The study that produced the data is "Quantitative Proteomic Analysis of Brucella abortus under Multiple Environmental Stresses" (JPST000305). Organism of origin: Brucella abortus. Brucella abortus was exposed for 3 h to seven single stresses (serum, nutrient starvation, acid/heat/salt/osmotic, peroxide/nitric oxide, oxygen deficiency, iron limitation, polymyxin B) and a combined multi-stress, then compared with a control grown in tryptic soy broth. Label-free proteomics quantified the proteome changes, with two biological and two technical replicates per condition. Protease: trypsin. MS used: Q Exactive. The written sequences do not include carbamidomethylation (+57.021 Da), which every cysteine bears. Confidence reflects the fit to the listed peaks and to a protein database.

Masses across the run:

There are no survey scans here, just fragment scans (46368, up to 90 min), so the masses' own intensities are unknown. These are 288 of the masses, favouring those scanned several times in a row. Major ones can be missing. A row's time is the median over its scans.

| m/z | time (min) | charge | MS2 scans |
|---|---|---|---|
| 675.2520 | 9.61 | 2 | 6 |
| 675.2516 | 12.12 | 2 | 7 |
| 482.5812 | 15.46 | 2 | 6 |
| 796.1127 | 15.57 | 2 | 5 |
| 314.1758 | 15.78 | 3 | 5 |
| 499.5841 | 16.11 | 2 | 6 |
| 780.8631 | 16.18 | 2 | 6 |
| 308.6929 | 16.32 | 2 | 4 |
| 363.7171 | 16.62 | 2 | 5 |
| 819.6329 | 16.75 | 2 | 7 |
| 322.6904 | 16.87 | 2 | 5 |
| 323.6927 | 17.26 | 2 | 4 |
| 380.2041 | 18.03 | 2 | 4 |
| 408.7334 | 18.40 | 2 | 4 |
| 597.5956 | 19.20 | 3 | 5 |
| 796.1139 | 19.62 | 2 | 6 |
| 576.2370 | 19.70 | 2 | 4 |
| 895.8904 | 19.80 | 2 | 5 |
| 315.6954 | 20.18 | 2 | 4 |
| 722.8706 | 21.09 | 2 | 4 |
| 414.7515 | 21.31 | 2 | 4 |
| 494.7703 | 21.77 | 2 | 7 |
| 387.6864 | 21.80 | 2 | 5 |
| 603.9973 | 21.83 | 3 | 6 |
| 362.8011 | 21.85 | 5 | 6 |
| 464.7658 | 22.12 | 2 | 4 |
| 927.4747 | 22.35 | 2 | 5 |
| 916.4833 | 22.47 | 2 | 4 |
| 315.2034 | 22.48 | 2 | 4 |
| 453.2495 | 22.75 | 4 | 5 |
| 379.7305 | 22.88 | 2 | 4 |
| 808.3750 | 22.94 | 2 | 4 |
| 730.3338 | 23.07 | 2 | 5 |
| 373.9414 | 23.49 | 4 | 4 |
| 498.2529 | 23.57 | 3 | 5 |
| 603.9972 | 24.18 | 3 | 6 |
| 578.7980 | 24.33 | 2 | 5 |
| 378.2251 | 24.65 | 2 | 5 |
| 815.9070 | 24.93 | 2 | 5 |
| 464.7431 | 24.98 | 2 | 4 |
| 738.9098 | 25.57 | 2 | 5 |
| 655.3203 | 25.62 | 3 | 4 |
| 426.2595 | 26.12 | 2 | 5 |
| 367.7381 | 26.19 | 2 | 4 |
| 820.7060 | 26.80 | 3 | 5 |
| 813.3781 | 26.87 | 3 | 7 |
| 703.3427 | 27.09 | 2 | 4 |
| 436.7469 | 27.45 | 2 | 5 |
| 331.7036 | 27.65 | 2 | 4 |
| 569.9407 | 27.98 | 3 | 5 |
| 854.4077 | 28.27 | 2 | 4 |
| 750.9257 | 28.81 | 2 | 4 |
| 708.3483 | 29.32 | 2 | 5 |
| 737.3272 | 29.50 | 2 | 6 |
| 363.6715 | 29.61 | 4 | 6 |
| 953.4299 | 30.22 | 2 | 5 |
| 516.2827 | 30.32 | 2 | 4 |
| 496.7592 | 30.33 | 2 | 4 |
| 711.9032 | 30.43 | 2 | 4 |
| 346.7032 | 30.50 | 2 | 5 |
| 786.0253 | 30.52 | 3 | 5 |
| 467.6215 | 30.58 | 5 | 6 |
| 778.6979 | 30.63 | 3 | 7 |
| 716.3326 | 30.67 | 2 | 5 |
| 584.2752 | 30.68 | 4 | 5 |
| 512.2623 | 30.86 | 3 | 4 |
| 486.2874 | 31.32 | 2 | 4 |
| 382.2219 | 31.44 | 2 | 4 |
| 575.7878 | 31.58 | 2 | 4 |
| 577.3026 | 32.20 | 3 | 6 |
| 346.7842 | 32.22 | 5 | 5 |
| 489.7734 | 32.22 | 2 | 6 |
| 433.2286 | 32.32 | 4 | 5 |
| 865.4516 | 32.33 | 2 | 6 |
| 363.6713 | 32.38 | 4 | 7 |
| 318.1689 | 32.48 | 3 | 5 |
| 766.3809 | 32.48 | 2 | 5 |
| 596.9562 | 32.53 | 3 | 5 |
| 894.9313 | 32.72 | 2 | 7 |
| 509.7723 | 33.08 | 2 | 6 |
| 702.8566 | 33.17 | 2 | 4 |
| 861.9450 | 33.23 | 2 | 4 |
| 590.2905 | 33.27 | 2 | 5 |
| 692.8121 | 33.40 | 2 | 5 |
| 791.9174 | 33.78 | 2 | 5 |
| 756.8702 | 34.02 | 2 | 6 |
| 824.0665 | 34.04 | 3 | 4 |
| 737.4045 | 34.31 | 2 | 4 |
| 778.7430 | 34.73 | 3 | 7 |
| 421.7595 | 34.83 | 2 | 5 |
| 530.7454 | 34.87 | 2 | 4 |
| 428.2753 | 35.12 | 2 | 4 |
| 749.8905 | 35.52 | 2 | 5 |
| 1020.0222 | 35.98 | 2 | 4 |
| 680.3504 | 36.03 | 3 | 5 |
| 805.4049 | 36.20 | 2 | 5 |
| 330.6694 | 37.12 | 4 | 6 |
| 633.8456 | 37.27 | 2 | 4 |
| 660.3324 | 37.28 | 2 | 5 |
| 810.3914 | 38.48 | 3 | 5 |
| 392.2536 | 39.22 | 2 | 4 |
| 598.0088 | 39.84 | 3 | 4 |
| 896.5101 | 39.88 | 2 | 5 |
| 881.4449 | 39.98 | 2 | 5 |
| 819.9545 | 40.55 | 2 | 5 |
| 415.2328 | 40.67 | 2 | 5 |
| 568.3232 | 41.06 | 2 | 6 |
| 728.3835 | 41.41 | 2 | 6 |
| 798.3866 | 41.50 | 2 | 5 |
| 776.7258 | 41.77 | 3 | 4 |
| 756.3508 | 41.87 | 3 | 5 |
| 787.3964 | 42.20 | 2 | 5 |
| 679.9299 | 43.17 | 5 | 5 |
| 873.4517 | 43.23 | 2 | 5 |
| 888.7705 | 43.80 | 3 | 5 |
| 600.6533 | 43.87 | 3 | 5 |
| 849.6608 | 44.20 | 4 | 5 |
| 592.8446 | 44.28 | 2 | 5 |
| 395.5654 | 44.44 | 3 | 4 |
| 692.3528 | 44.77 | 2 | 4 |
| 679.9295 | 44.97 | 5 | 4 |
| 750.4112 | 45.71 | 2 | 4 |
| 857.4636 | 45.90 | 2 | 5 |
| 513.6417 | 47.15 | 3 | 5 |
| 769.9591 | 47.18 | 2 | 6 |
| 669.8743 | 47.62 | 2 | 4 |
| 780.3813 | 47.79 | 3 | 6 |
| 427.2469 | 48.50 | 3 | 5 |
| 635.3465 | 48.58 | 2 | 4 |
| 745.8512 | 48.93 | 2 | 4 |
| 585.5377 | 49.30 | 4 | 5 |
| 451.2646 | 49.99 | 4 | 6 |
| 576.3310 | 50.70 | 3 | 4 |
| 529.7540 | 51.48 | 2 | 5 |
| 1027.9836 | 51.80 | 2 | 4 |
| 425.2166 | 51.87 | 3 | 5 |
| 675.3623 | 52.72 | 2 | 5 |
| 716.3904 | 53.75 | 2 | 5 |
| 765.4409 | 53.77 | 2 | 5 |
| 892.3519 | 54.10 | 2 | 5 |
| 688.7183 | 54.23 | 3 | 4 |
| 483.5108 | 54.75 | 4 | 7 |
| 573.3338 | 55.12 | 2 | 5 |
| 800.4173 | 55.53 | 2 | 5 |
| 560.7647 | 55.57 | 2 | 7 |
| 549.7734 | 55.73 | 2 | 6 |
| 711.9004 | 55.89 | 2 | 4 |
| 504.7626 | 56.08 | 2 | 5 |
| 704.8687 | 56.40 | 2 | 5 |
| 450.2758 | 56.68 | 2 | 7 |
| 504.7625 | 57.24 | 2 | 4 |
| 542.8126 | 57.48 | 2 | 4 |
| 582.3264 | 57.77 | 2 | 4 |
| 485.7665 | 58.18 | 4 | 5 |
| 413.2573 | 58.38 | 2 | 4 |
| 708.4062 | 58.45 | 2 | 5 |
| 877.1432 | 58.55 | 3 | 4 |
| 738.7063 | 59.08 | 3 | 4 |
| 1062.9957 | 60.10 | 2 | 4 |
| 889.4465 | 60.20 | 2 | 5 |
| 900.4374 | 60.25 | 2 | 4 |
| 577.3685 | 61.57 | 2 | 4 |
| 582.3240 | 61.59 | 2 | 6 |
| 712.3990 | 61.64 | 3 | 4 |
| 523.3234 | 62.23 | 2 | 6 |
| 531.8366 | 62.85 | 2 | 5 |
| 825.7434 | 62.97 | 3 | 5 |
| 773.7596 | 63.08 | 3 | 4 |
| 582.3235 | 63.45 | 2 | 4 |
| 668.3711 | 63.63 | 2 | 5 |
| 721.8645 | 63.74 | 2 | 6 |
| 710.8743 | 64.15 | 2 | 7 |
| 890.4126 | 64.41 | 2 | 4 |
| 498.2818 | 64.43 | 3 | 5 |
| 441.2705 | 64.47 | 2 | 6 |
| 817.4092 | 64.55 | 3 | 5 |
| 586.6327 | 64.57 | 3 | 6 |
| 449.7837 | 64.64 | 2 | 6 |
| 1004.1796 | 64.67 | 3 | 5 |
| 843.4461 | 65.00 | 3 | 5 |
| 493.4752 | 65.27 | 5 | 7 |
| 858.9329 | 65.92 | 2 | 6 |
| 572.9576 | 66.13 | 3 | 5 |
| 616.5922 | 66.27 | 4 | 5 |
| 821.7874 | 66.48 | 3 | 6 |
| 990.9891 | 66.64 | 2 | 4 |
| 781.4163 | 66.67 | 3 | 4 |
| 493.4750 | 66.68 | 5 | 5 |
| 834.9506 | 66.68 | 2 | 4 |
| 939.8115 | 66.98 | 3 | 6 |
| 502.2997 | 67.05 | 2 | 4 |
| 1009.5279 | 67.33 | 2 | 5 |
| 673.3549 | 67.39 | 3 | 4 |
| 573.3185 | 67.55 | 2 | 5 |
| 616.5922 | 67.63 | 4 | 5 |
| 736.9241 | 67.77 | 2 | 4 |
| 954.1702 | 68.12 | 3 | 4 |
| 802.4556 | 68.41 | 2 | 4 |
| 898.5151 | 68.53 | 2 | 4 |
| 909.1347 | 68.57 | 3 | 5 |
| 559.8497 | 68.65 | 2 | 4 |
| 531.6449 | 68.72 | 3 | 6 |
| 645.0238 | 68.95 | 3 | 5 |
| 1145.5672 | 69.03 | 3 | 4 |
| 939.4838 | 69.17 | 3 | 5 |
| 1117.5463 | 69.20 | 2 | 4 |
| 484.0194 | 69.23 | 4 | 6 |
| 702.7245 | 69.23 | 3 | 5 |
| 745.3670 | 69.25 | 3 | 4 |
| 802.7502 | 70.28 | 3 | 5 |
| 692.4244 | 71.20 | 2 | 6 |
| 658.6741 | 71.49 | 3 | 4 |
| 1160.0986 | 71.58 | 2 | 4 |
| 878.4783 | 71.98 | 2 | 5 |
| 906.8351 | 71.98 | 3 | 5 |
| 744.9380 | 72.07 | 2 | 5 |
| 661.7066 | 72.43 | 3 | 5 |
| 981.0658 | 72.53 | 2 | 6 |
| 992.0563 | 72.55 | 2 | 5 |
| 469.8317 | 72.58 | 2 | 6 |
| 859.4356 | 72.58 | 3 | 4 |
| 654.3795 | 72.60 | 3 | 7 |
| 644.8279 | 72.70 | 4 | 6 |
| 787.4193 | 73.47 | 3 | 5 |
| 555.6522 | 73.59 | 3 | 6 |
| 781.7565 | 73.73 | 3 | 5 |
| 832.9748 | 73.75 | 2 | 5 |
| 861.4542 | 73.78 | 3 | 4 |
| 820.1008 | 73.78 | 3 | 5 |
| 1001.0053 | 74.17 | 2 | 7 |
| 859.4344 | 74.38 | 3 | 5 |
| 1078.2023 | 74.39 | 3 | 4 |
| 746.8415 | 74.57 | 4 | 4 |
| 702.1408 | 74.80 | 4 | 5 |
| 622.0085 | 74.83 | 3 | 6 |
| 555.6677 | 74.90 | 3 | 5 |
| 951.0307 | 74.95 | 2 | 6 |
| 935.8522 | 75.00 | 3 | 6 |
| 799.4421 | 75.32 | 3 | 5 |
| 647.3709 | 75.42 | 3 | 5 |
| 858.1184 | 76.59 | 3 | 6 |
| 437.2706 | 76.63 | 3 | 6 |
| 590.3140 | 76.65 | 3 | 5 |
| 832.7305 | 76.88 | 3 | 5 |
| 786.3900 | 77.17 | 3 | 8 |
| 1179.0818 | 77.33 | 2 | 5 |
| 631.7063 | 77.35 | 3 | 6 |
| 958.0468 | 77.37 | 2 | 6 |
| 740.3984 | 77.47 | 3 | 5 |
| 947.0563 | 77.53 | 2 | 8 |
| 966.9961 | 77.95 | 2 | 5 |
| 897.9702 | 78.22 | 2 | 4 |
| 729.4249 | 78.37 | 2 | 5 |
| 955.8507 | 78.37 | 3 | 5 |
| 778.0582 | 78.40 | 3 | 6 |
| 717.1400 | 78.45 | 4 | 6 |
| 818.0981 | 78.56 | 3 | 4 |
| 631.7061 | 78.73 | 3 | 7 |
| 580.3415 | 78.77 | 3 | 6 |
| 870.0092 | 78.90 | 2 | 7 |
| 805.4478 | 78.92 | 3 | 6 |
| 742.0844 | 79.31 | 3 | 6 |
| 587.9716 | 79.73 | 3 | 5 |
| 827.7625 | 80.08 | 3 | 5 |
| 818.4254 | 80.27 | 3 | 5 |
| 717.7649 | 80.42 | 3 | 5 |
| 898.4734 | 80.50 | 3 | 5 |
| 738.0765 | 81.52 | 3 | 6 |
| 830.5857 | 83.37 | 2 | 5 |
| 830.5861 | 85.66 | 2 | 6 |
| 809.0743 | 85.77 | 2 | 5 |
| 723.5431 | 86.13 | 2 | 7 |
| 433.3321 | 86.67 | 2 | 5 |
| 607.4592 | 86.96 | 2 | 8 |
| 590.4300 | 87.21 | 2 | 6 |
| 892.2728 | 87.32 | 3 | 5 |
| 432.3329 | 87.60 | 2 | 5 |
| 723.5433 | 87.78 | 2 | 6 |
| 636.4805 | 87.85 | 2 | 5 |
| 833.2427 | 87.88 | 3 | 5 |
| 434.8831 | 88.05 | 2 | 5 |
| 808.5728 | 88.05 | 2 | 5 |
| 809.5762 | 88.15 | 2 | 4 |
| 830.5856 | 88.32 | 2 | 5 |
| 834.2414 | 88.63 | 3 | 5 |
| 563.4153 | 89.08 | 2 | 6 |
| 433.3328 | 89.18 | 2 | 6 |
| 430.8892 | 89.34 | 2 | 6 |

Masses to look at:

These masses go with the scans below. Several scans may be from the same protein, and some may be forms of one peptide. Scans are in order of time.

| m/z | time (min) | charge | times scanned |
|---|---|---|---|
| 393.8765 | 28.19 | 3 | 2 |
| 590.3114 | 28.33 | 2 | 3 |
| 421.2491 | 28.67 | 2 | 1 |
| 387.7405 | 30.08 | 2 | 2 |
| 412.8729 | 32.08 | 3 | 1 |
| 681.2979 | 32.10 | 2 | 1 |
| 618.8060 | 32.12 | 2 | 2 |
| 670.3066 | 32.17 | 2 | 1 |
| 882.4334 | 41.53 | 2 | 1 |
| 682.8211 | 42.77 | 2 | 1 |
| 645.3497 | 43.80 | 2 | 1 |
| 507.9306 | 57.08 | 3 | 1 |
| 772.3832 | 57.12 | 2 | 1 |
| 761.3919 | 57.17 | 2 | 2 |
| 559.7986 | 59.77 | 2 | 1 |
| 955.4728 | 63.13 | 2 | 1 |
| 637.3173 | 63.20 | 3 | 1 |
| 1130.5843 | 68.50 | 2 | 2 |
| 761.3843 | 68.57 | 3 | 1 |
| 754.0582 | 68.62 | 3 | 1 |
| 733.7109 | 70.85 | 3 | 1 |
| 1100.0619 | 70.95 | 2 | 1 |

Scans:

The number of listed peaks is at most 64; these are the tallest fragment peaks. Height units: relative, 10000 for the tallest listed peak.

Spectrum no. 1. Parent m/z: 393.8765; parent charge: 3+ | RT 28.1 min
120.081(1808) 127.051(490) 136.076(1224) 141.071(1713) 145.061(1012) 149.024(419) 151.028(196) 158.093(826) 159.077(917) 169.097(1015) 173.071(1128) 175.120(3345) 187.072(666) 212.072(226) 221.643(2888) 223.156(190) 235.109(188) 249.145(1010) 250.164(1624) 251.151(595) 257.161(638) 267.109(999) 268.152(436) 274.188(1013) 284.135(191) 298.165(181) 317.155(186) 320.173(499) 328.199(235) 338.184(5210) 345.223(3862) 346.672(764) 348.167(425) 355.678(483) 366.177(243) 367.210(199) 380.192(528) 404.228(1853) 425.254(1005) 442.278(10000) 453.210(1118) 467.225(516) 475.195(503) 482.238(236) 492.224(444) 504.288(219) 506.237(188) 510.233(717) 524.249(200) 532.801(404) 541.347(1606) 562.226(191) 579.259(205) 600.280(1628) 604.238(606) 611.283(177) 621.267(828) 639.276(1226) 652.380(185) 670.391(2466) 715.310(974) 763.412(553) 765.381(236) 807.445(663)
Plausible peptides: {"DGSLHEVPAVR": "99%"}
Annotated peaks:
- 442.278: y4
- 338.184: int SLH
- 345.223: y3
- 175.120: y1
- 221.643: y4^2
- 670.391: y6
- 404.228: y7^2
- 541.347: y5
- 639.276: b6
- 169.097: int PA
- 274.188: y2
- 145.061: a2
- 425.254: y4-NH3
- 267.109: int HE
- 621.267: b6-H2O
- 158.093: y1-NH3
- 510.233: b5
- 807.445: y7
- 257.161: y2-NH3
- 251.151: int LH
- 380.192: int LHE
- 467.225: int SLHE
- 320.173: int SLH-H2O
- 492.224: b5-H2O
- 348.167: int HEV-H2O
- 532.801: y10^2
- 366.177: int HEV
- 482.238: a5
- 328.199: y3-NH3
- 504.288: y9^2
- 223.156: int LH-CO
- 652.380: y6-H2O
- 611.283: a6

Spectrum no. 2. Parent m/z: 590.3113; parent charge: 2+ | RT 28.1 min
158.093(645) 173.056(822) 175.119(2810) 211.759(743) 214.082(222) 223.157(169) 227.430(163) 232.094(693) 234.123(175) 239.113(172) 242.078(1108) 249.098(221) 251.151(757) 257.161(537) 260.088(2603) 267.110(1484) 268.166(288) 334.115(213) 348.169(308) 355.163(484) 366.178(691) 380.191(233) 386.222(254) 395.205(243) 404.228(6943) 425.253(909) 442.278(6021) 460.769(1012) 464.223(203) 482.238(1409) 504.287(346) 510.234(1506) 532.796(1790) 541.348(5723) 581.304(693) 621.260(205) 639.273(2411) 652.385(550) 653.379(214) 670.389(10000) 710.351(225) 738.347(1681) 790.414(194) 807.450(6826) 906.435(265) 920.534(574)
The same neutral mass as scan 1, at another charge and at about the same time. Recurring here: scan 1's y1, y4, y5, y6, y7, y7^2, y9^2 and y10^2.
Plausible peptides: {"DGSLHEVPAVR": "99%"}
Annotated peaks:
- 670.389: y6
- 404.228: y7^2
- 807.450: y7
- 442.278: y4
- 541.348: y5
- 175.119: y1
- 260.088: b3
- 639.273: b6
- 532.796: y10^2
- 738.347: b7
- 510.234: b5
- 267.110: int HE
- 482.238: a5
- 242.078: b3-H2O
- 460.769: y8^2
- 425.253: y4-NH3
- 173.056: b2
- 251.151: int LH
- 232.094: a3
- 581.304: prec-H2O^2
- 366.178: int HEV
- 158.093: y1-NH3
- 920.534: y8
- 652.385: y6-H2O
- 257.161: y2-NH3
- 355.163: b4-H2O
- 504.287: y9^2
- 348.169: int HEV-H2O
- 268.166: int VPA
- 906.435: b9
- 395.205: int GSLH
- 380.191: int LHE
- 710.351: a7
- 249.098: int HE-H2O
- 621.260: b6-H2O
- 239.113: int HE-CO
- 223.157: int LH-CO

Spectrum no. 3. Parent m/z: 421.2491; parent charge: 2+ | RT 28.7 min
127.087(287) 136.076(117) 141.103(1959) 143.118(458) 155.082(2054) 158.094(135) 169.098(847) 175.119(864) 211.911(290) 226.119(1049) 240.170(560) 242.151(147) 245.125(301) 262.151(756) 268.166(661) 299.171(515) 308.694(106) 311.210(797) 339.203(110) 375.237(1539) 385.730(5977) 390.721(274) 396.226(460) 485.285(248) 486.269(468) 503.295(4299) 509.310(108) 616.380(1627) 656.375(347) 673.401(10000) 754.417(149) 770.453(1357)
Plausible peptides: {"APGIQISR": "99%"}
Annotated peaks:
- 673.401: y6
- 385.730: y7^2
- 503.295: y4
- 155.082: int PG
- 141.103: a2
- 616.380: y5
- 375.237: y3
- 770.453: y7
- 226.119: b3
- 175.119: y1
- 169.098: b2
- 311.210: a4
- 262.151: y2
- 268.166: int PGI
- 299.171: int GIQ
- 486.269: y4-NH3
- 396.226: int PGIQ
- 656.375: y6-NH3
- 245.125: y2-NH3
- 127.087: int PG-CO
- 485.285: y4-H2O
- 242.151: int IQ
- 158.094: y1-NH3
- 339.203: b4
- 509.310: int PGIQI
- 308.694: y5^2

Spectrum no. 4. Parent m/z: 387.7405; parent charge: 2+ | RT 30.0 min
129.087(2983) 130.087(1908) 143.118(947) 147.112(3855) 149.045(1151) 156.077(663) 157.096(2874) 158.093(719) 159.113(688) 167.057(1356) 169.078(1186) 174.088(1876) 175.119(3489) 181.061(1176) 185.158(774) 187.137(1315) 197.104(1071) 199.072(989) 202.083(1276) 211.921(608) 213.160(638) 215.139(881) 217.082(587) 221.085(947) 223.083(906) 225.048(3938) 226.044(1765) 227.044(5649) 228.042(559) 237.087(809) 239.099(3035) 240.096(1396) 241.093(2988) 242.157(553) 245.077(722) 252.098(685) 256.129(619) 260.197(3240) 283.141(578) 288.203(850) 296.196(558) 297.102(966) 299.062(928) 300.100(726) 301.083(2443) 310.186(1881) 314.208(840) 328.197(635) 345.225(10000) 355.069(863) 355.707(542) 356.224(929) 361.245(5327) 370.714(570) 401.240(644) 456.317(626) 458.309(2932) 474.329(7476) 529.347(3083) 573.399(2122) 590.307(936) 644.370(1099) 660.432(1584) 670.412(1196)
Plausible peptides: {"NSVITIK": "99%"}
Annotated peaks:
- 474.329: y4
- 361.245: y3
- 147.112: y1
- 260.197: y2
- 573.399: y5
- 130.087: y1-NH3
- 174.088: a2
- 660.432: y6
- 202.083: b2
- 314.208: int VIT
- 401.240: int SVIT
- 456.317: y4-H2O
- 283.141: b3-H2O
- 296.196: int VIT-H2O

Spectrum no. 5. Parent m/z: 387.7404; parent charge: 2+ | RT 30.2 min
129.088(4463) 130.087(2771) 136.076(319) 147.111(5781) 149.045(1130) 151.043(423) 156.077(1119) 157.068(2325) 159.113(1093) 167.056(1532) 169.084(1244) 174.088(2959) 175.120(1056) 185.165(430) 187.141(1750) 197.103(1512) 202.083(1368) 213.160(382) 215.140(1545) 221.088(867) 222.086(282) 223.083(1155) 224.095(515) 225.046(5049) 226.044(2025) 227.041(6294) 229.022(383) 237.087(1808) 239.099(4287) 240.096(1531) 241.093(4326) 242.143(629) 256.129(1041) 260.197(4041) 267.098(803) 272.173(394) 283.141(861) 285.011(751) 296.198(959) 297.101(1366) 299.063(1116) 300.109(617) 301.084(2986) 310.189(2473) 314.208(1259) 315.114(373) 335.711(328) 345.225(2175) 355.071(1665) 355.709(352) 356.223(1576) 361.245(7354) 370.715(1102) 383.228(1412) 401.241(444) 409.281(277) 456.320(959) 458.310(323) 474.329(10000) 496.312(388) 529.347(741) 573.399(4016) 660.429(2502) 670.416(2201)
Same precursor as scan 4 and at about the same time. The peaks in common include scan 4's b2, y1, y2, y3, y4, y5 and y6.
Plausible peptides: {"NSVITIK": "99%"}
Annotated peaks:
- 474.329: y4
- 361.245: y3
- 147.111: y1
- 260.197: y2
- 573.399: y5
- 174.088: a2
- 130.087: y1-NH3
- 660.429: y6
- 202.083: b2
- 314.208: int VIT
- 296.198: int VIT-H2O
- 456.320: y4-H2O
- 283.141: b3-H2O
- 401.241: int SVIT

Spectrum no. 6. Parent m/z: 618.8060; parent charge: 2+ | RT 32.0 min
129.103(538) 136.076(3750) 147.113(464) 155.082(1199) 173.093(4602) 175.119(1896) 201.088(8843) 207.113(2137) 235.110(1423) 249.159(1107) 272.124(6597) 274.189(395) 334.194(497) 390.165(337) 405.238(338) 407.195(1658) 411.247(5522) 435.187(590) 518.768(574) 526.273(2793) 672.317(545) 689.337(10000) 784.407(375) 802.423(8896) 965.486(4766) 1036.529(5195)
Plausible peptides: {"AEAYIYDHVR": "99%"}
Annotated peaks:
- 689.337: y5
- 802.423: y6
- 201.088: b2
- 272.124: b3
- 411.247: y3
- 1036.529: y8
- 965.486: y7
- 173.093: a2
- 136.076: Y immonium
- 526.273: y4
- 207.113: int AY-CO
- 175.119: y1
- 407.195: a4
- 235.110: int AY
- 435.187: b4
- 518.768: y8^2
- 672.317: y5-NH3
- 274.189: y2
- 784.407: y6-H2O

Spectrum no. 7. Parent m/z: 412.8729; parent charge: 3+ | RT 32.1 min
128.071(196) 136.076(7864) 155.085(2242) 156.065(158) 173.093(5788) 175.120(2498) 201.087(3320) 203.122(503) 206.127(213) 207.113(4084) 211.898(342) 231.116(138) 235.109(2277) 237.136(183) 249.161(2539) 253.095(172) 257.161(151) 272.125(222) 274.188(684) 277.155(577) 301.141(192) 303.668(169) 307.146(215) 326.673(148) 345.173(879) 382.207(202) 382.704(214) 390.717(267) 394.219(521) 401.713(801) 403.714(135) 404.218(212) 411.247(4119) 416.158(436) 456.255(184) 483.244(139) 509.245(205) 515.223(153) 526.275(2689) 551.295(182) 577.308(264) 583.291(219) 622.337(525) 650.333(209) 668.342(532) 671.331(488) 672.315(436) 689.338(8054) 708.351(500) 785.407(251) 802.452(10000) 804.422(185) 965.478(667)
Same neutral mass as scan 6, in a different charge state and at about the same time. Shared peaks include that scan's b2, b3, y1, y2, y3, y4, y5 and y7.
Plausible peptides: {"AEAYIYDHVR": "99%"}
Annotated peaks:
- 689.338: y5
- 136.076: Y immonium
- 173.093: a2
- 411.247: y3
- 207.113: int AY-CO
- 201.087: b2
- 526.275: y4
- 249.161: int YI-CO
- 175.120: y1
- 235.109: int AY
- 345.173: y5^2
- 401.713: y6^2
- 274.188: y2
- 965.478: y7
- 277.155: int YI
- 394.219: y3-NH3
- 671.331: y5-H2O
- 672.315: y5-NH3
- 416.158: int YDH
- 272.125: b3
- 583.291: y9^2
- 206.127: y3^2
- 509.245: y4-NH3
- 237.136: int HV
- 253.095: int DH
- 515.223: int YDHV
- 257.161: y2-NH3
- 483.244: y7^2

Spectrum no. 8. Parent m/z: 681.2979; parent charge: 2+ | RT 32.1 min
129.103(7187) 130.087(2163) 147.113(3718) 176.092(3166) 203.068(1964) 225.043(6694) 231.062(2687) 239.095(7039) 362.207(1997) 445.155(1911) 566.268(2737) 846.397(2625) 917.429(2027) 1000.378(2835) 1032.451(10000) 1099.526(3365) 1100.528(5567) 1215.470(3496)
Plausible peptides: {"DDVDAYAVESQK and a sodium ion in place of a proton (+21.982 Da), position not fixed by the fragments": "90%"}
Annotated peaks:
- 1032.451: y9
- 129.103: y1-H2O
- 147.113: y1
- 1215.470: b11
- 1000.378: b9
- 566.268: y10^2
- 231.062: b2
- 846.397: y7
- 130.087: y1-NH3
- 917.429: y8
- 362.207: y3
- 203.068: a2
- 445.155: b4

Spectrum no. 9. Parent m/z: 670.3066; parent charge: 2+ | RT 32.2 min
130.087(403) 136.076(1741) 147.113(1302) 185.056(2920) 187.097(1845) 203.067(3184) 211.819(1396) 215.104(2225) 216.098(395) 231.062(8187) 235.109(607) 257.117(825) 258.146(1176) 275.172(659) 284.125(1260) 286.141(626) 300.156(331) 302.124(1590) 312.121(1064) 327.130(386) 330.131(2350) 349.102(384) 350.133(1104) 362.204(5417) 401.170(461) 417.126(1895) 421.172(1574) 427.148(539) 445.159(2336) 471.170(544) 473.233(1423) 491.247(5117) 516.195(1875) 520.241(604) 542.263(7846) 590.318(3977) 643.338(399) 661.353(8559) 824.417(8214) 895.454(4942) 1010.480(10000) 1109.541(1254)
Relative to scan 8, this peptide measures about 21.98 Da lighter. The peaks in common include that scan's b2, b4, y1 and y3. Shifted by that mass: that scan's y7 to 824.417, y8 to 895.454, y9 to 1010.480.
Plausible peptides: {"DDVDAYAVESQK": "99%"}
Annotated peaks:
- 1010.480: y9
- 661.353: y6
- 824.417: y7
- 231.062: b2
- 362.204: y3
- 491.247: y4
- 895.454: y8
- 590.318: y5
- 203.067: a2
- 330.131: b3
- 445.159: b4
- 215.104: int DV
- 516.195: b5
- 136.076: Y immonium
- 421.172: int DAYA
- 473.233: y4-H2O
- 147.113: y1
- 1109.541: y10
- 258.146: y2-NH3
- 350.133: int DAY
- 312.121: b3-H2O
- 275.172: y2
- 286.141: int VDA
- 235.109: int AY
- 427.148: b4-H2O
- 401.170: int DVDA
- 130.087: y1-NH3
- 643.338: y6-H2O
- 216.098: int SQ
- 300.156: int AVE

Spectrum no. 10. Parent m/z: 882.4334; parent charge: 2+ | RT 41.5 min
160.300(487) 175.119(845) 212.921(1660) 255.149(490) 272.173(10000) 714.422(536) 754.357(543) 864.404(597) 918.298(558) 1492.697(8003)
Plausible peptides: {"[Acetyl]-MAEAYIYDHVRTPR": "60%"}
Annotated peaks:
- 272.173: y2
- 1492.697: b12
- 175.119: y1
- 255.149: y2-NH3

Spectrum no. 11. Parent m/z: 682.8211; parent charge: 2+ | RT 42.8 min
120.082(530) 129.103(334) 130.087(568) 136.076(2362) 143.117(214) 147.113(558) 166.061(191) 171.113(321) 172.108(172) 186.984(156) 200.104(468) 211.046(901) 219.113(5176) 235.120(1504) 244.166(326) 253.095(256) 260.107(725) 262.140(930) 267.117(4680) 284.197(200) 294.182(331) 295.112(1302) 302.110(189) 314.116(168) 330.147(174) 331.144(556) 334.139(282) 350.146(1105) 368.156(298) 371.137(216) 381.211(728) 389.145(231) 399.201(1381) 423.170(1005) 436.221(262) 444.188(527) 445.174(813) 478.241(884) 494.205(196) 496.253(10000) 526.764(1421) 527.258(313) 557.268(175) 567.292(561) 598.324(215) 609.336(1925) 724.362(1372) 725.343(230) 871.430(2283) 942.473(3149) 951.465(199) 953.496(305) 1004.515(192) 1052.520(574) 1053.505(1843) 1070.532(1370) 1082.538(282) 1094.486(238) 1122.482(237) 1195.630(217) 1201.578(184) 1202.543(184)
Plausible peptides: {"YMQAFDIPHDK": "99%"}
Annotated peaks:
- 496.253: y4
- 219.113: int AF
- 267.117: a2
- 942.473: y8
- 136.076: Y immonium
- 871.430: y7
- 609.336: y5
- 1053.505: y9-NH3
- 235.120: int PH
- 526.764: y9-H2O^2
- 399.201: y3
- 724.362: y6
- 1070.532: y9
- 295.112: b2
- 350.146: int PHD
- 423.170: b3
- 262.140: y2
- 478.241: y4-H2O
- 260.107: int MQ
- 1052.520: y9-H2O
- 130.087: y1-NH3
- 147.113: y1
- 331.144: int MQA
- 120.082: F immonium
- 200.104: int QA
- 129.103: y1-H2O
- 527.258: y9-NH3^2
- 334.139: int AFD
- 436.221: y7^2
- 253.095: int HD
- 494.205: b4
- 1201.578: y10
- 172.108: int QA-CO

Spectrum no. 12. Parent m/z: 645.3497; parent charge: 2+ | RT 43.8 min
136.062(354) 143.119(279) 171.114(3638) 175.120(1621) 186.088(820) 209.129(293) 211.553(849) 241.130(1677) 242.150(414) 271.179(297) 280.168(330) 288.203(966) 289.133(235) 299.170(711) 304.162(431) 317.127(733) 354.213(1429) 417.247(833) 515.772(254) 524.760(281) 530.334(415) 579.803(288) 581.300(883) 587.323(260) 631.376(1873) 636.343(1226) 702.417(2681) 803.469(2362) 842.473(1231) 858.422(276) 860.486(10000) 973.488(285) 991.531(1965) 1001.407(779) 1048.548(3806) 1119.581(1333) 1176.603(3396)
Plausible peptides: {"IGAGMGTATIIER": "99%"}
Annotated peaks:
- 860.486: y8
- 1048.548: y10
- 171.114: b2
- 1176.603: y12
- 702.417: y6
- 803.469: y7
- 991.531: y9
- 631.376: y5
- 175.120: y1
- 1119.581: y11
- 842.473: y8-H2O
- 636.343: prec-H2O^2
- 417.247: y3
- 186.088: int GAG
- 317.127: int GAGM
- 299.170: b4
- 304.162: y2
- 530.334: y4
- 242.150: b3
- 271.179: a4
- 579.803: y12-H2O^2
- 143.119: a2
- 515.772: y10-H2O^2

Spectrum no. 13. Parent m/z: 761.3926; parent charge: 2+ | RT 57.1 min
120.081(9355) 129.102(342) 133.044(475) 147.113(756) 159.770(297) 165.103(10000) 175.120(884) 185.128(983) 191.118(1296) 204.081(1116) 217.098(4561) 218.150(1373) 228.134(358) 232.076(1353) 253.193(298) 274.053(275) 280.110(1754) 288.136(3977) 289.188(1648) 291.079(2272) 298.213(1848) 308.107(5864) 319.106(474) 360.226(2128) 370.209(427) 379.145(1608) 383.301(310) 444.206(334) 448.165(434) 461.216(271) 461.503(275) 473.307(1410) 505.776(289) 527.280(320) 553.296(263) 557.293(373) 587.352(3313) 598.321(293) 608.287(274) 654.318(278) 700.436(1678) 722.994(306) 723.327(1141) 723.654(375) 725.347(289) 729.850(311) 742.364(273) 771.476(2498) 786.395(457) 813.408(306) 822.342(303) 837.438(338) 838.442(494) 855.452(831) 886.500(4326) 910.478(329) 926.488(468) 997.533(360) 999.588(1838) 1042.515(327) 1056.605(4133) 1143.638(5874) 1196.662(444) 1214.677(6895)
Plausible peptides: {"FCASGLDAINLAAAK": "99%"}
Annotated peaks:
- 120.081: F immonium
- 1214.677: y13
- 1143.638: y12
- 308.107: b2
- 886.500: y9
- 1056.605: y11
- 587.352: y6
- 771.476: y8
- 360.226: y4
- 999.588: y10
- 280.110: a2
- 700.436: y7
- 289.188: y3
- 379.145: b3
- 473.307: y5
- 218.150: y2
- 232.076: int CA
- 204.081: int CA-CO
- 185.128: int AI
- 147.113: y1
- 133.044: C(cam) immonium
- 319.106: int CAS
- 1196.662: y13-H2O
- 448.165: b4-H2O
- 370.209: int NLAA
- 228.134: int IN
- 129.102: y1-H2O
- 822.342: b8

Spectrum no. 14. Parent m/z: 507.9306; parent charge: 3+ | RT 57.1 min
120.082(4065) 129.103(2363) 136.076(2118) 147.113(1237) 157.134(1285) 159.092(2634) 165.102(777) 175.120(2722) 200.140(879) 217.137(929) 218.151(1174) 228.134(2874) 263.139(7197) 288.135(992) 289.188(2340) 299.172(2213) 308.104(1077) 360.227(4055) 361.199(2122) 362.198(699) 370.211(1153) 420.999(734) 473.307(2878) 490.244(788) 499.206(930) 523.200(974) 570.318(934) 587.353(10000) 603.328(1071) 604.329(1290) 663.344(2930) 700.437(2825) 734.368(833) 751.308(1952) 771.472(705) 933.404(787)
The same neutral mass as scan 13, in a different charge state and at about the same time. The peaks in common include scan 13's y1, y2, y3, y4, y5, y6, y7 and y8.
Plausible peptides: {"FCASGLDAINLAAAK": "99%"}
Annotated peaks:
- 587.353: y6
- 120.082: F immonium
- 360.227: y4
- 473.307: y5
- 228.134: int IN
- 700.437: y7
- 129.103: y1-H2O
- 289.188: y3
- 299.172: int AIN
- 751.308: b7
- 147.113: y1
- 218.151: y2
- 370.211: int NLAA
- 308.104: b2
- 523.200: b5
- 570.318: y6-NH3
- 200.140: y2-H2O
- 771.472: y8

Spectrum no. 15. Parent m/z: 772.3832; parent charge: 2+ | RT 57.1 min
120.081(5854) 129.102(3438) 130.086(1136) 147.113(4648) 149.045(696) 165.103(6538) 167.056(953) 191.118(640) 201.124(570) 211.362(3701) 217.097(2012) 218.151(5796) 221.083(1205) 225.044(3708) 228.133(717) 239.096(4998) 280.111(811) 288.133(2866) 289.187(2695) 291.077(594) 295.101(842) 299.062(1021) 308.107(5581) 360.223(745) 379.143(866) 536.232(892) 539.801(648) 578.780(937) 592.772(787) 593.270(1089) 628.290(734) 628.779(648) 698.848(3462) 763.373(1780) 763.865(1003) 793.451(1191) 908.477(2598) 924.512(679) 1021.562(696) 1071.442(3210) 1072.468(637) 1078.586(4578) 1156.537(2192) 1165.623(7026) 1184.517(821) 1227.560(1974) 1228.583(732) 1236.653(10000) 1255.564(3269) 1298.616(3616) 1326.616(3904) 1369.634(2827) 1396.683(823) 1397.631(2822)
Relative to scan 13, the neutral mass is about 21.98 Da heavier. Recurring here: that scan's b2, b3, y1, y2, y3 and y4. Shifted by that mass: scan 13's y9 to 908.477, y10 to 1021.562, y11 to 1078.586, y12 to 1165.623, y13 to 1236.653.
Plausible peptides: {"FCASGLDAINLAAAK with a sodium ion in place of a proton (+21.982 Da) (unlocalised)": "90%"}
Annotated peaks:
- 1236.653: y13
- 1165.623: y12
- 120.081: F immonium
- 218.151: y2
- 308.107: b2
- 147.113: y1
- 1078.586: y11
- 1326.616: b13
- 1298.616: a13
- 698.848: y14^2
- 129.102: y1-H2O
- 1255.564: b12
- 1071.442: b10
- 1397.631: b14
- 289.187: y3
- 908.477: y9
- 1156.537: a11
- 763.373: prec-H2O^2
- 130.086: y1-NH3
- 763.865: prec-NH3^2
- 379.143: b3
- 1396.683: y14
- 1184.517: b11
- 280.111: a2
- 360.223: y4
- 228.133: int IN
- 1021.562: y10
- 539.801: y11^2
- 201.124: y2-NH3

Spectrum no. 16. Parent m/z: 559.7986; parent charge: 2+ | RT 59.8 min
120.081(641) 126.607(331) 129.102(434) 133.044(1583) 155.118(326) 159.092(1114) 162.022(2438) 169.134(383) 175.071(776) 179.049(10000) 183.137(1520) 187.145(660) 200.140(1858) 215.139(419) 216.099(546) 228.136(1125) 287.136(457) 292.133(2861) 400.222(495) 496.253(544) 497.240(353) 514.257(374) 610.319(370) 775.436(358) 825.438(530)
Plausible peptides: {"NLNTALVTLC": "85%"}
Annotated peaks:
- 179.049: y1
- 292.133: y2
- 200.140: a2
- 133.044: C(cam) immonium
- 228.136: b2
- 187.145: int TL-CO
- 216.099: int NT
- 496.253: b5-H2O
- 400.222: int LNTA
- 287.136: int NTA
- 215.139: int TL
- 514.257: b5
- 610.319: b6-NH3
- 497.240: b5-NH3

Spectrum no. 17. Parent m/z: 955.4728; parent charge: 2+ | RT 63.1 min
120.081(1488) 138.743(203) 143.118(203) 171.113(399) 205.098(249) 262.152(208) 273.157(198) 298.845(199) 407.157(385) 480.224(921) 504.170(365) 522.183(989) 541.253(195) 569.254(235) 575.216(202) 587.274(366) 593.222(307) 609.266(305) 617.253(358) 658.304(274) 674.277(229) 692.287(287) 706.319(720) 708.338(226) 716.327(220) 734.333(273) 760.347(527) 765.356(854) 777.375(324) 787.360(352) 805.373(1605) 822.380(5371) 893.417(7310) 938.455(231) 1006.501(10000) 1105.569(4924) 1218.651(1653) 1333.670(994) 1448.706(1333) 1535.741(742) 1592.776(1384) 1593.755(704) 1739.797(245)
Plausible peptides: {"VAFGSDDLVIAGGVESMSR": "99%"}
Annotated peaks:
- 1006.501: y10
- 893.417: y9
- 822.380: y8
- 1105.569: y11
- 1218.651: y12
- 805.373: b8
- 120.081: F immonium
- 1592.776: y16
- 1448.706: y14
- 1333.670: y13
- 480.224: y4
- 765.356: y7
- 1535.741: y15
- 171.113: b2
- 407.157: int FGSD
- 787.360: b8-H2O
- 777.375: a8
- 609.266: y5
- 692.287: b7
- 205.098: int FG
- 674.277: b7-H2O
- 708.338: y6
- 262.152: y2
- 143.118: a2

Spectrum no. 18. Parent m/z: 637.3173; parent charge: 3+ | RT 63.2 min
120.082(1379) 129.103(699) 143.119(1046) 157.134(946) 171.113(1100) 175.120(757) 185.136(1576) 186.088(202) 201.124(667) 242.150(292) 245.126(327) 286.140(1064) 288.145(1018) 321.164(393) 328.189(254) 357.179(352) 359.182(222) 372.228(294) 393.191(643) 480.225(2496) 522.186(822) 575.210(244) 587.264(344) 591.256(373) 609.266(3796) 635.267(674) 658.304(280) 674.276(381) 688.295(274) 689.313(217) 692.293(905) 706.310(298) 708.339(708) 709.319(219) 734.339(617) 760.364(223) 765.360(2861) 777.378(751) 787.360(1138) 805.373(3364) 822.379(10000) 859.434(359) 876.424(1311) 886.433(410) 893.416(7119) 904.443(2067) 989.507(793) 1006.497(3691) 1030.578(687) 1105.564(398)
The same neutral mass as scan 17, at another charge and at about the same time. The peaks in common include scan 17's y4, y5, y6, y7, y8, y9, y10 and y11.
Plausible peptides: {"VAFGSDDLVIAGGVESMSR": "99%"}
Annotated peaks:
- 822.379: y8
- 893.416: y9
- 609.266: y5
- 1006.497: y10
- 805.373: b8
- 765.360: y7
- 480.225: y4
- 904.443: b9
- 120.082: F immonium
- 787.360: b8-H2O
- 171.113: b2
- 286.140: int GVE
- 143.119: a2
- 692.293: b7
- 175.120: y1
- 777.378: a8
- 708.339: y6
- 393.191: y3
- 886.433: b9-H2O
- 1105.564: y11
- 674.276: b7-H2O
- 591.256: y5-H2O
- 245.126: y2-NH3
- 242.150: int IAG
- 328.189: int DLV
- 186.088: int AGG

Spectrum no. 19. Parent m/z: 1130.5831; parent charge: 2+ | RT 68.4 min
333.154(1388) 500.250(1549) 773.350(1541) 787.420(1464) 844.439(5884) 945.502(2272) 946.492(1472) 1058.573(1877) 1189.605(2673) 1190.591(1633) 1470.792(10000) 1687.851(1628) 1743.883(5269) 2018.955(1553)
Plausible peptides: {"AFANIGSEPALMLTGPVDVTEK": "90%"}
Annotated peaks:
- 1470.792: y14
- 844.439: y8
- 1743.883: y17
- 1189.605: y11
- 945.502: y9
- 1058.573: y10
- 500.250: b5-NH3
- 773.350: b8-NH3
- 787.420: y7
- 333.154: int FAN

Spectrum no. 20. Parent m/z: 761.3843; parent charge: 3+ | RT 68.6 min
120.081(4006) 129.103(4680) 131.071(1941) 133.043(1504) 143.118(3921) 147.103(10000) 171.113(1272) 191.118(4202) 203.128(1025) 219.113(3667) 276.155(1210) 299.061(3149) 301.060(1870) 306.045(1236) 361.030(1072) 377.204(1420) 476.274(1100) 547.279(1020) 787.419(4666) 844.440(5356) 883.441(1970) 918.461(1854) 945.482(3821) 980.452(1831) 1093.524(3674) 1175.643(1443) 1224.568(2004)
Compared with scan 19, the neutral mass is about 21.98 Da heavier. Shared peaks include that scan's y7, y8 and y9.
Plausible peptides: {"AFANIGSEPALMLTGPVDVTEK and a sodium ion in place of a proton (+21.982 Da), position not fixed by the fragments": "90%"}
Annotated peaks:
- 844.440: y8
- 129.103: y1-H2O
- 787.419: y7
- 191.118: a2
- 120.081: F immonium
- 143.118: int IG-CO
- 945.482: y9
- 1093.524: b11
- 219.113: b2
- 1224.568: b12
- 883.441: y17^2
- 980.452: b10
- 377.204: y3
- 171.113: int IG
- 276.155: y2
- 476.274: y4

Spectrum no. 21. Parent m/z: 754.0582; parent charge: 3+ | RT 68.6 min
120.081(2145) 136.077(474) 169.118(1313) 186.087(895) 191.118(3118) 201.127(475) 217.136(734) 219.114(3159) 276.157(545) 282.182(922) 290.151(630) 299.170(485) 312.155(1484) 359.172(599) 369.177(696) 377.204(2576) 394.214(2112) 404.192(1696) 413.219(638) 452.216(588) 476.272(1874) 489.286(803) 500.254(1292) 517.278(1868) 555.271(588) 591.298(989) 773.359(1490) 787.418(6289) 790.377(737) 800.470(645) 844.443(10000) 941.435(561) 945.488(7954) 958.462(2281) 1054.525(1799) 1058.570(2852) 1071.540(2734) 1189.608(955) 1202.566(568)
Same neutral mass as scan 19, in a different charge state and at about the same time. Recurring here: scan 19's y7, y8, y9, y10 and y11.
Plausible peptides: {"AFANIGSEPALMLTGPVDVTEK": "99%"}
Annotated peaks:
- 844.443: y8
- 945.488: y9
- 787.418: y7
- 219.114: b2
- 191.118: a2
- 1058.570: y10
- 1071.540: b11
- 377.204: y3
- 958.462: b10
- 120.081: F immonium
- 394.214: y7^2
- 476.272: y4
- 517.278: b5
- 1054.525: b11-NH3
- 404.192: b4
- 773.359: b8-NH3
- 312.155: int PVD
- 500.254: b5-NH3
- 591.298: y5
- 1189.608: y11
- 282.182: int PAL
- 186.087: int AN
- 790.377: b8
- 369.177: int GPVD
- 413.219: int PALM
- 290.151: b3
- 941.435: b10-NH3
- 276.157: y2
- 299.170: int ANI

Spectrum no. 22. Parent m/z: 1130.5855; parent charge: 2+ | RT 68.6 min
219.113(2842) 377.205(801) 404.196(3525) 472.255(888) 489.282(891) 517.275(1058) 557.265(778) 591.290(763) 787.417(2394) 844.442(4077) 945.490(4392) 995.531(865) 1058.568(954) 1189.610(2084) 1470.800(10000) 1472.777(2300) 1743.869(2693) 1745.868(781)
Same neutral mass as scan 21, in a different charge state and at about the same time. Shared peaks include scan 21's b5, y3, y5, y7, y8, y9, y10 and y11.
Plausible peptides: {"AFANIGSEPALMLTGPVDVTEK": "99%"}
Annotated peaks:
- 1470.800: y14
- 945.490: y9
- 844.442: y8
- 404.196: b4
- 219.113: b2
- 1743.869: y17
- 787.417: y7
- 1189.610: y11
- 517.275: b5
- 1058.568: y10
- 489.282: a5
- 377.205: y3
- 557.265: b6-NH3
- 591.290: y5

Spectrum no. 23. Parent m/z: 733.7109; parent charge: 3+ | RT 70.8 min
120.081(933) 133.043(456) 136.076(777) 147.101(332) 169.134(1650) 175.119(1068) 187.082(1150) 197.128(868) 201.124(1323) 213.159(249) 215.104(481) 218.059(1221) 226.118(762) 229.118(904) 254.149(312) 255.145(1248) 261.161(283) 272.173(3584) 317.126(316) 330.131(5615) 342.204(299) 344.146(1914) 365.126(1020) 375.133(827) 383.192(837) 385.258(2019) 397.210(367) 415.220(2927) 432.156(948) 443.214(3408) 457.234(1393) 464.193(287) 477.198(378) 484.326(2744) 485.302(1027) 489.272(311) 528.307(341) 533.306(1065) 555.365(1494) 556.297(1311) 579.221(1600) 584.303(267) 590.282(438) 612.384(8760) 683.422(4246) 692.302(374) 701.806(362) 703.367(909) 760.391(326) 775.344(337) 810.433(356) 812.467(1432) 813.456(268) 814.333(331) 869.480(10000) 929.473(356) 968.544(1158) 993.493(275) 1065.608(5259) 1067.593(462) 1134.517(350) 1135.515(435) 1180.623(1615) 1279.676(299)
Plausible peptides: {"VDDIIFGCVDPVGEAGAVIPR": "99%"}
Annotated peaks:
- 869.480: y9
- 612.384: y6
- 330.131: b3
- 1065.608: y11
- 683.422: y7
- 272.173: y2
- 443.214: b4
- 415.220: a4
- 484.326: y4
- 385.258: y3
- 344.146: int DDI
- 169.134: int PV-CO
- 1180.623: y12
- 555.365: y5
- 812.467: y8
- 457.234: int DDII
- 201.124: int DI-CO
- 556.297: b5
- 255.145: y2-NH3
- 218.059: int GC
- 968.544: y10
- 175.119: y1
- 533.306: y11^2
- 365.126: int FGC
- 432.156: int GCVD
- 120.081: F immonium
- 703.367: b6
- 229.118: int DI
- 197.128: int PV
- 383.192: int PVGE
- 375.133: int CVD
- 215.104: b2
- 133.043: C(cam) immonium
- 1135.515: b10 isotope
- 1134.517: b10
- 528.307: a5
- 760.391: b7
- 317.126: int GCV
- 254.149: int PVG
- 489.272: int DIIF
- 342.204: int DII
- 261.161: int IF
- 213.159: int VI

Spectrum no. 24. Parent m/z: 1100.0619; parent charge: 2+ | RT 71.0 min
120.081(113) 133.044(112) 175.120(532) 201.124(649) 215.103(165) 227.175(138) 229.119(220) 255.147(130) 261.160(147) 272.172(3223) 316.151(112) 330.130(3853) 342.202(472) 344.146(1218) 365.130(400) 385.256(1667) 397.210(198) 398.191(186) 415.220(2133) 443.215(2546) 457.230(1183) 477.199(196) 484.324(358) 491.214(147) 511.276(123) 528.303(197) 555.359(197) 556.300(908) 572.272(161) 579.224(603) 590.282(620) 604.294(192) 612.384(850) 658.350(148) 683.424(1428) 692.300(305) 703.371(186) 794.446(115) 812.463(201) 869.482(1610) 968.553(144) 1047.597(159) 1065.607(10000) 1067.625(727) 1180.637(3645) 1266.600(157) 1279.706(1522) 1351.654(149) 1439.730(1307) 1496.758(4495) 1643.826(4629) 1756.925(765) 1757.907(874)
The same neutral mass as scan 23, at another charge and at about the same time. Shared peaks include scan 23's y5, y6, y7, y8, y9, y10, y11 and y12.
Plausible peptides: {"VDDIIFGCVDPVGEAGAVIPR": "99%"}
Annotated peaks:
- 1065.607: y11
- 1643.826: y16
- 1496.758: y15
- 330.130: b3
- 1180.637: y12
- 272.172: y2
- 443.215: b4
- 415.220: a4
- 385.256: y3
- 869.482: y9
- 1279.706: y13
- 683.424: y7
- 1439.730: y14
- 344.146: int DDI
- 457.230: int DDII
- 556.300: b5
- 612.384: y6
- 1756.925: y17
- 201.124: int DI-CO
- 175.120: y1
- 342.202: int DII
- 365.130: int FGC
- 484.324: y4
- 229.119: int DI
- 812.463: y8
- 555.359: y5
- 528.303: a5
- 703.371: b6
- 215.103: b2
- 1047.597: y11-H2O
- 261.160: int IF
- 968.553: y10
- 227.175: int II
- 255.147: y2-NH3
- 794.446: y8-H2O
- 120.081: F immonium
- 133.044: C(cam) immonium

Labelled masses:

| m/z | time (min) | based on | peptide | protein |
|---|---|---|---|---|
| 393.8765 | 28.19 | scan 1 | DGSLHEVPAVR | Hypothetical fatty oxidation complex, beta subunit (Q578S2) |
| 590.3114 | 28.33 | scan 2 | DGSLHEVPAVR | Hypothetical fatty oxidation complex, beta subunit (Q578S2) |
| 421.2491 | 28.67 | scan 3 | APGIQISR | Hypothetical fatty oxidation complex, beta subunit (Q578S2) |
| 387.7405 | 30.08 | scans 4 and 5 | NSVITIK | Hypothetical fatty oxidation complex, beta subunit (Q578S2) |
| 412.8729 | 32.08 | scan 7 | AEAYIYDHVR | Hypothetical fatty oxidation complex, beta subunit (Q578S2) |
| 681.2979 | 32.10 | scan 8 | DDVDAYAVESQK, carrying a sodium ion in place of a proton (+21.982 Da) at an undetermined site | Hypothetical fatty oxidation complex, beta subunit (Q578S2) |
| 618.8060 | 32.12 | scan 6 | AEAYIYDHVR | Hypothetical fatty oxidation complex, beta subunit (Q578S2) |
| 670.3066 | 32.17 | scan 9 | DDVDAYAVESQK | Hypothetical fatty oxidation complex, beta subunit (Q578S2) |
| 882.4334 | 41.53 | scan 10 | [Acetyl]-MAEAYIYDHVRTPR (uncertain) | Hypothetical fatty oxidation complex, beta subunit (Q578S2), if the peptide is right |
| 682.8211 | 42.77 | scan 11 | YMQAFDIPHDK | Hypothetical fatty oxidation complex, beta subunit (Q578S2) |
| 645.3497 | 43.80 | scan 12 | IGAGMGTATIIER | Hypothetical fatty oxidation complex, beta subunit (Q578S2) |
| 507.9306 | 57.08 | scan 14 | FCASGLDAINLAAAK | Hypothetical fatty oxidation complex, beta subunit (Q578S2) |
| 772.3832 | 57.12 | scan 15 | FCASGLDAINLAAAK with a sodium ion in place of a proton (+21.982 Da); the site is not settled | Hypothetical fatty oxidation complex, beta subunit (Q578S2) |
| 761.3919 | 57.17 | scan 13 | FCASGLDAINLAAAK | Hypothetical fatty oxidation complex, beta subunit (Q578S2) |
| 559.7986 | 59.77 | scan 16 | NLNTALVTLC | Hypothetical fatty oxidation complex, beta subunit (Q578S2) |
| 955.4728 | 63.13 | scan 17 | VAFGSDDLVIAGGVESMSR | Hypothetical fatty oxidation complex, beta subunit (Q578S2) |
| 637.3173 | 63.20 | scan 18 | VAFGSDDLVIAGGVESMSR | Hypothetical fatty oxidation complex, beta subunit (Q578S2) |
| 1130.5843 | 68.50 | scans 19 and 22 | AFANIGSEPALMLTGPVDVTEK | Hypothetical fatty oxidation complex, beta subunit (Q578S2) |
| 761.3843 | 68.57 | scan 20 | AFANIGSEPALMLTGPVDVTEK with a sodium ion in place of a proton (+21.982 Da); the site is not settled | Hypothetical fatty oxidation complex, beta subunit (Q578S2) |
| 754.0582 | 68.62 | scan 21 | AFANIGSEPALMLTGPVDVTEK | Hypothetical fatty oxidation complex, beta subunit (Q578S2) |
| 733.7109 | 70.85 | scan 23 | VDDIIFGCVDPVGEAGAVIPR | Hypothetical fatty oxidation complex, beta subunit (Q578S2) |
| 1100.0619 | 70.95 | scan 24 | VDDIIFGCVDPVGEAGAVIPR | Hypothetical fatty oxidation complex, beta subunit (Q578S2) |

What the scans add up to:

- Scans 1, 2, 3, 4, 5, 6, 7, 8, 9, 11, 12, 13, 14, 15, 16, 17, 18, 19, 20, 21, 22, 23 and 24: 12 peptides of Hypothetical fatty oxidation complex, beta subunit (BruAb2_0438, Q578S2). These scans cover residues 2-11, 20-30, 50-70, 82-123, 164-175, 188-194, 287-308, 336-346 and 379-401 of its 402 residues. Scan 10 may belong here too.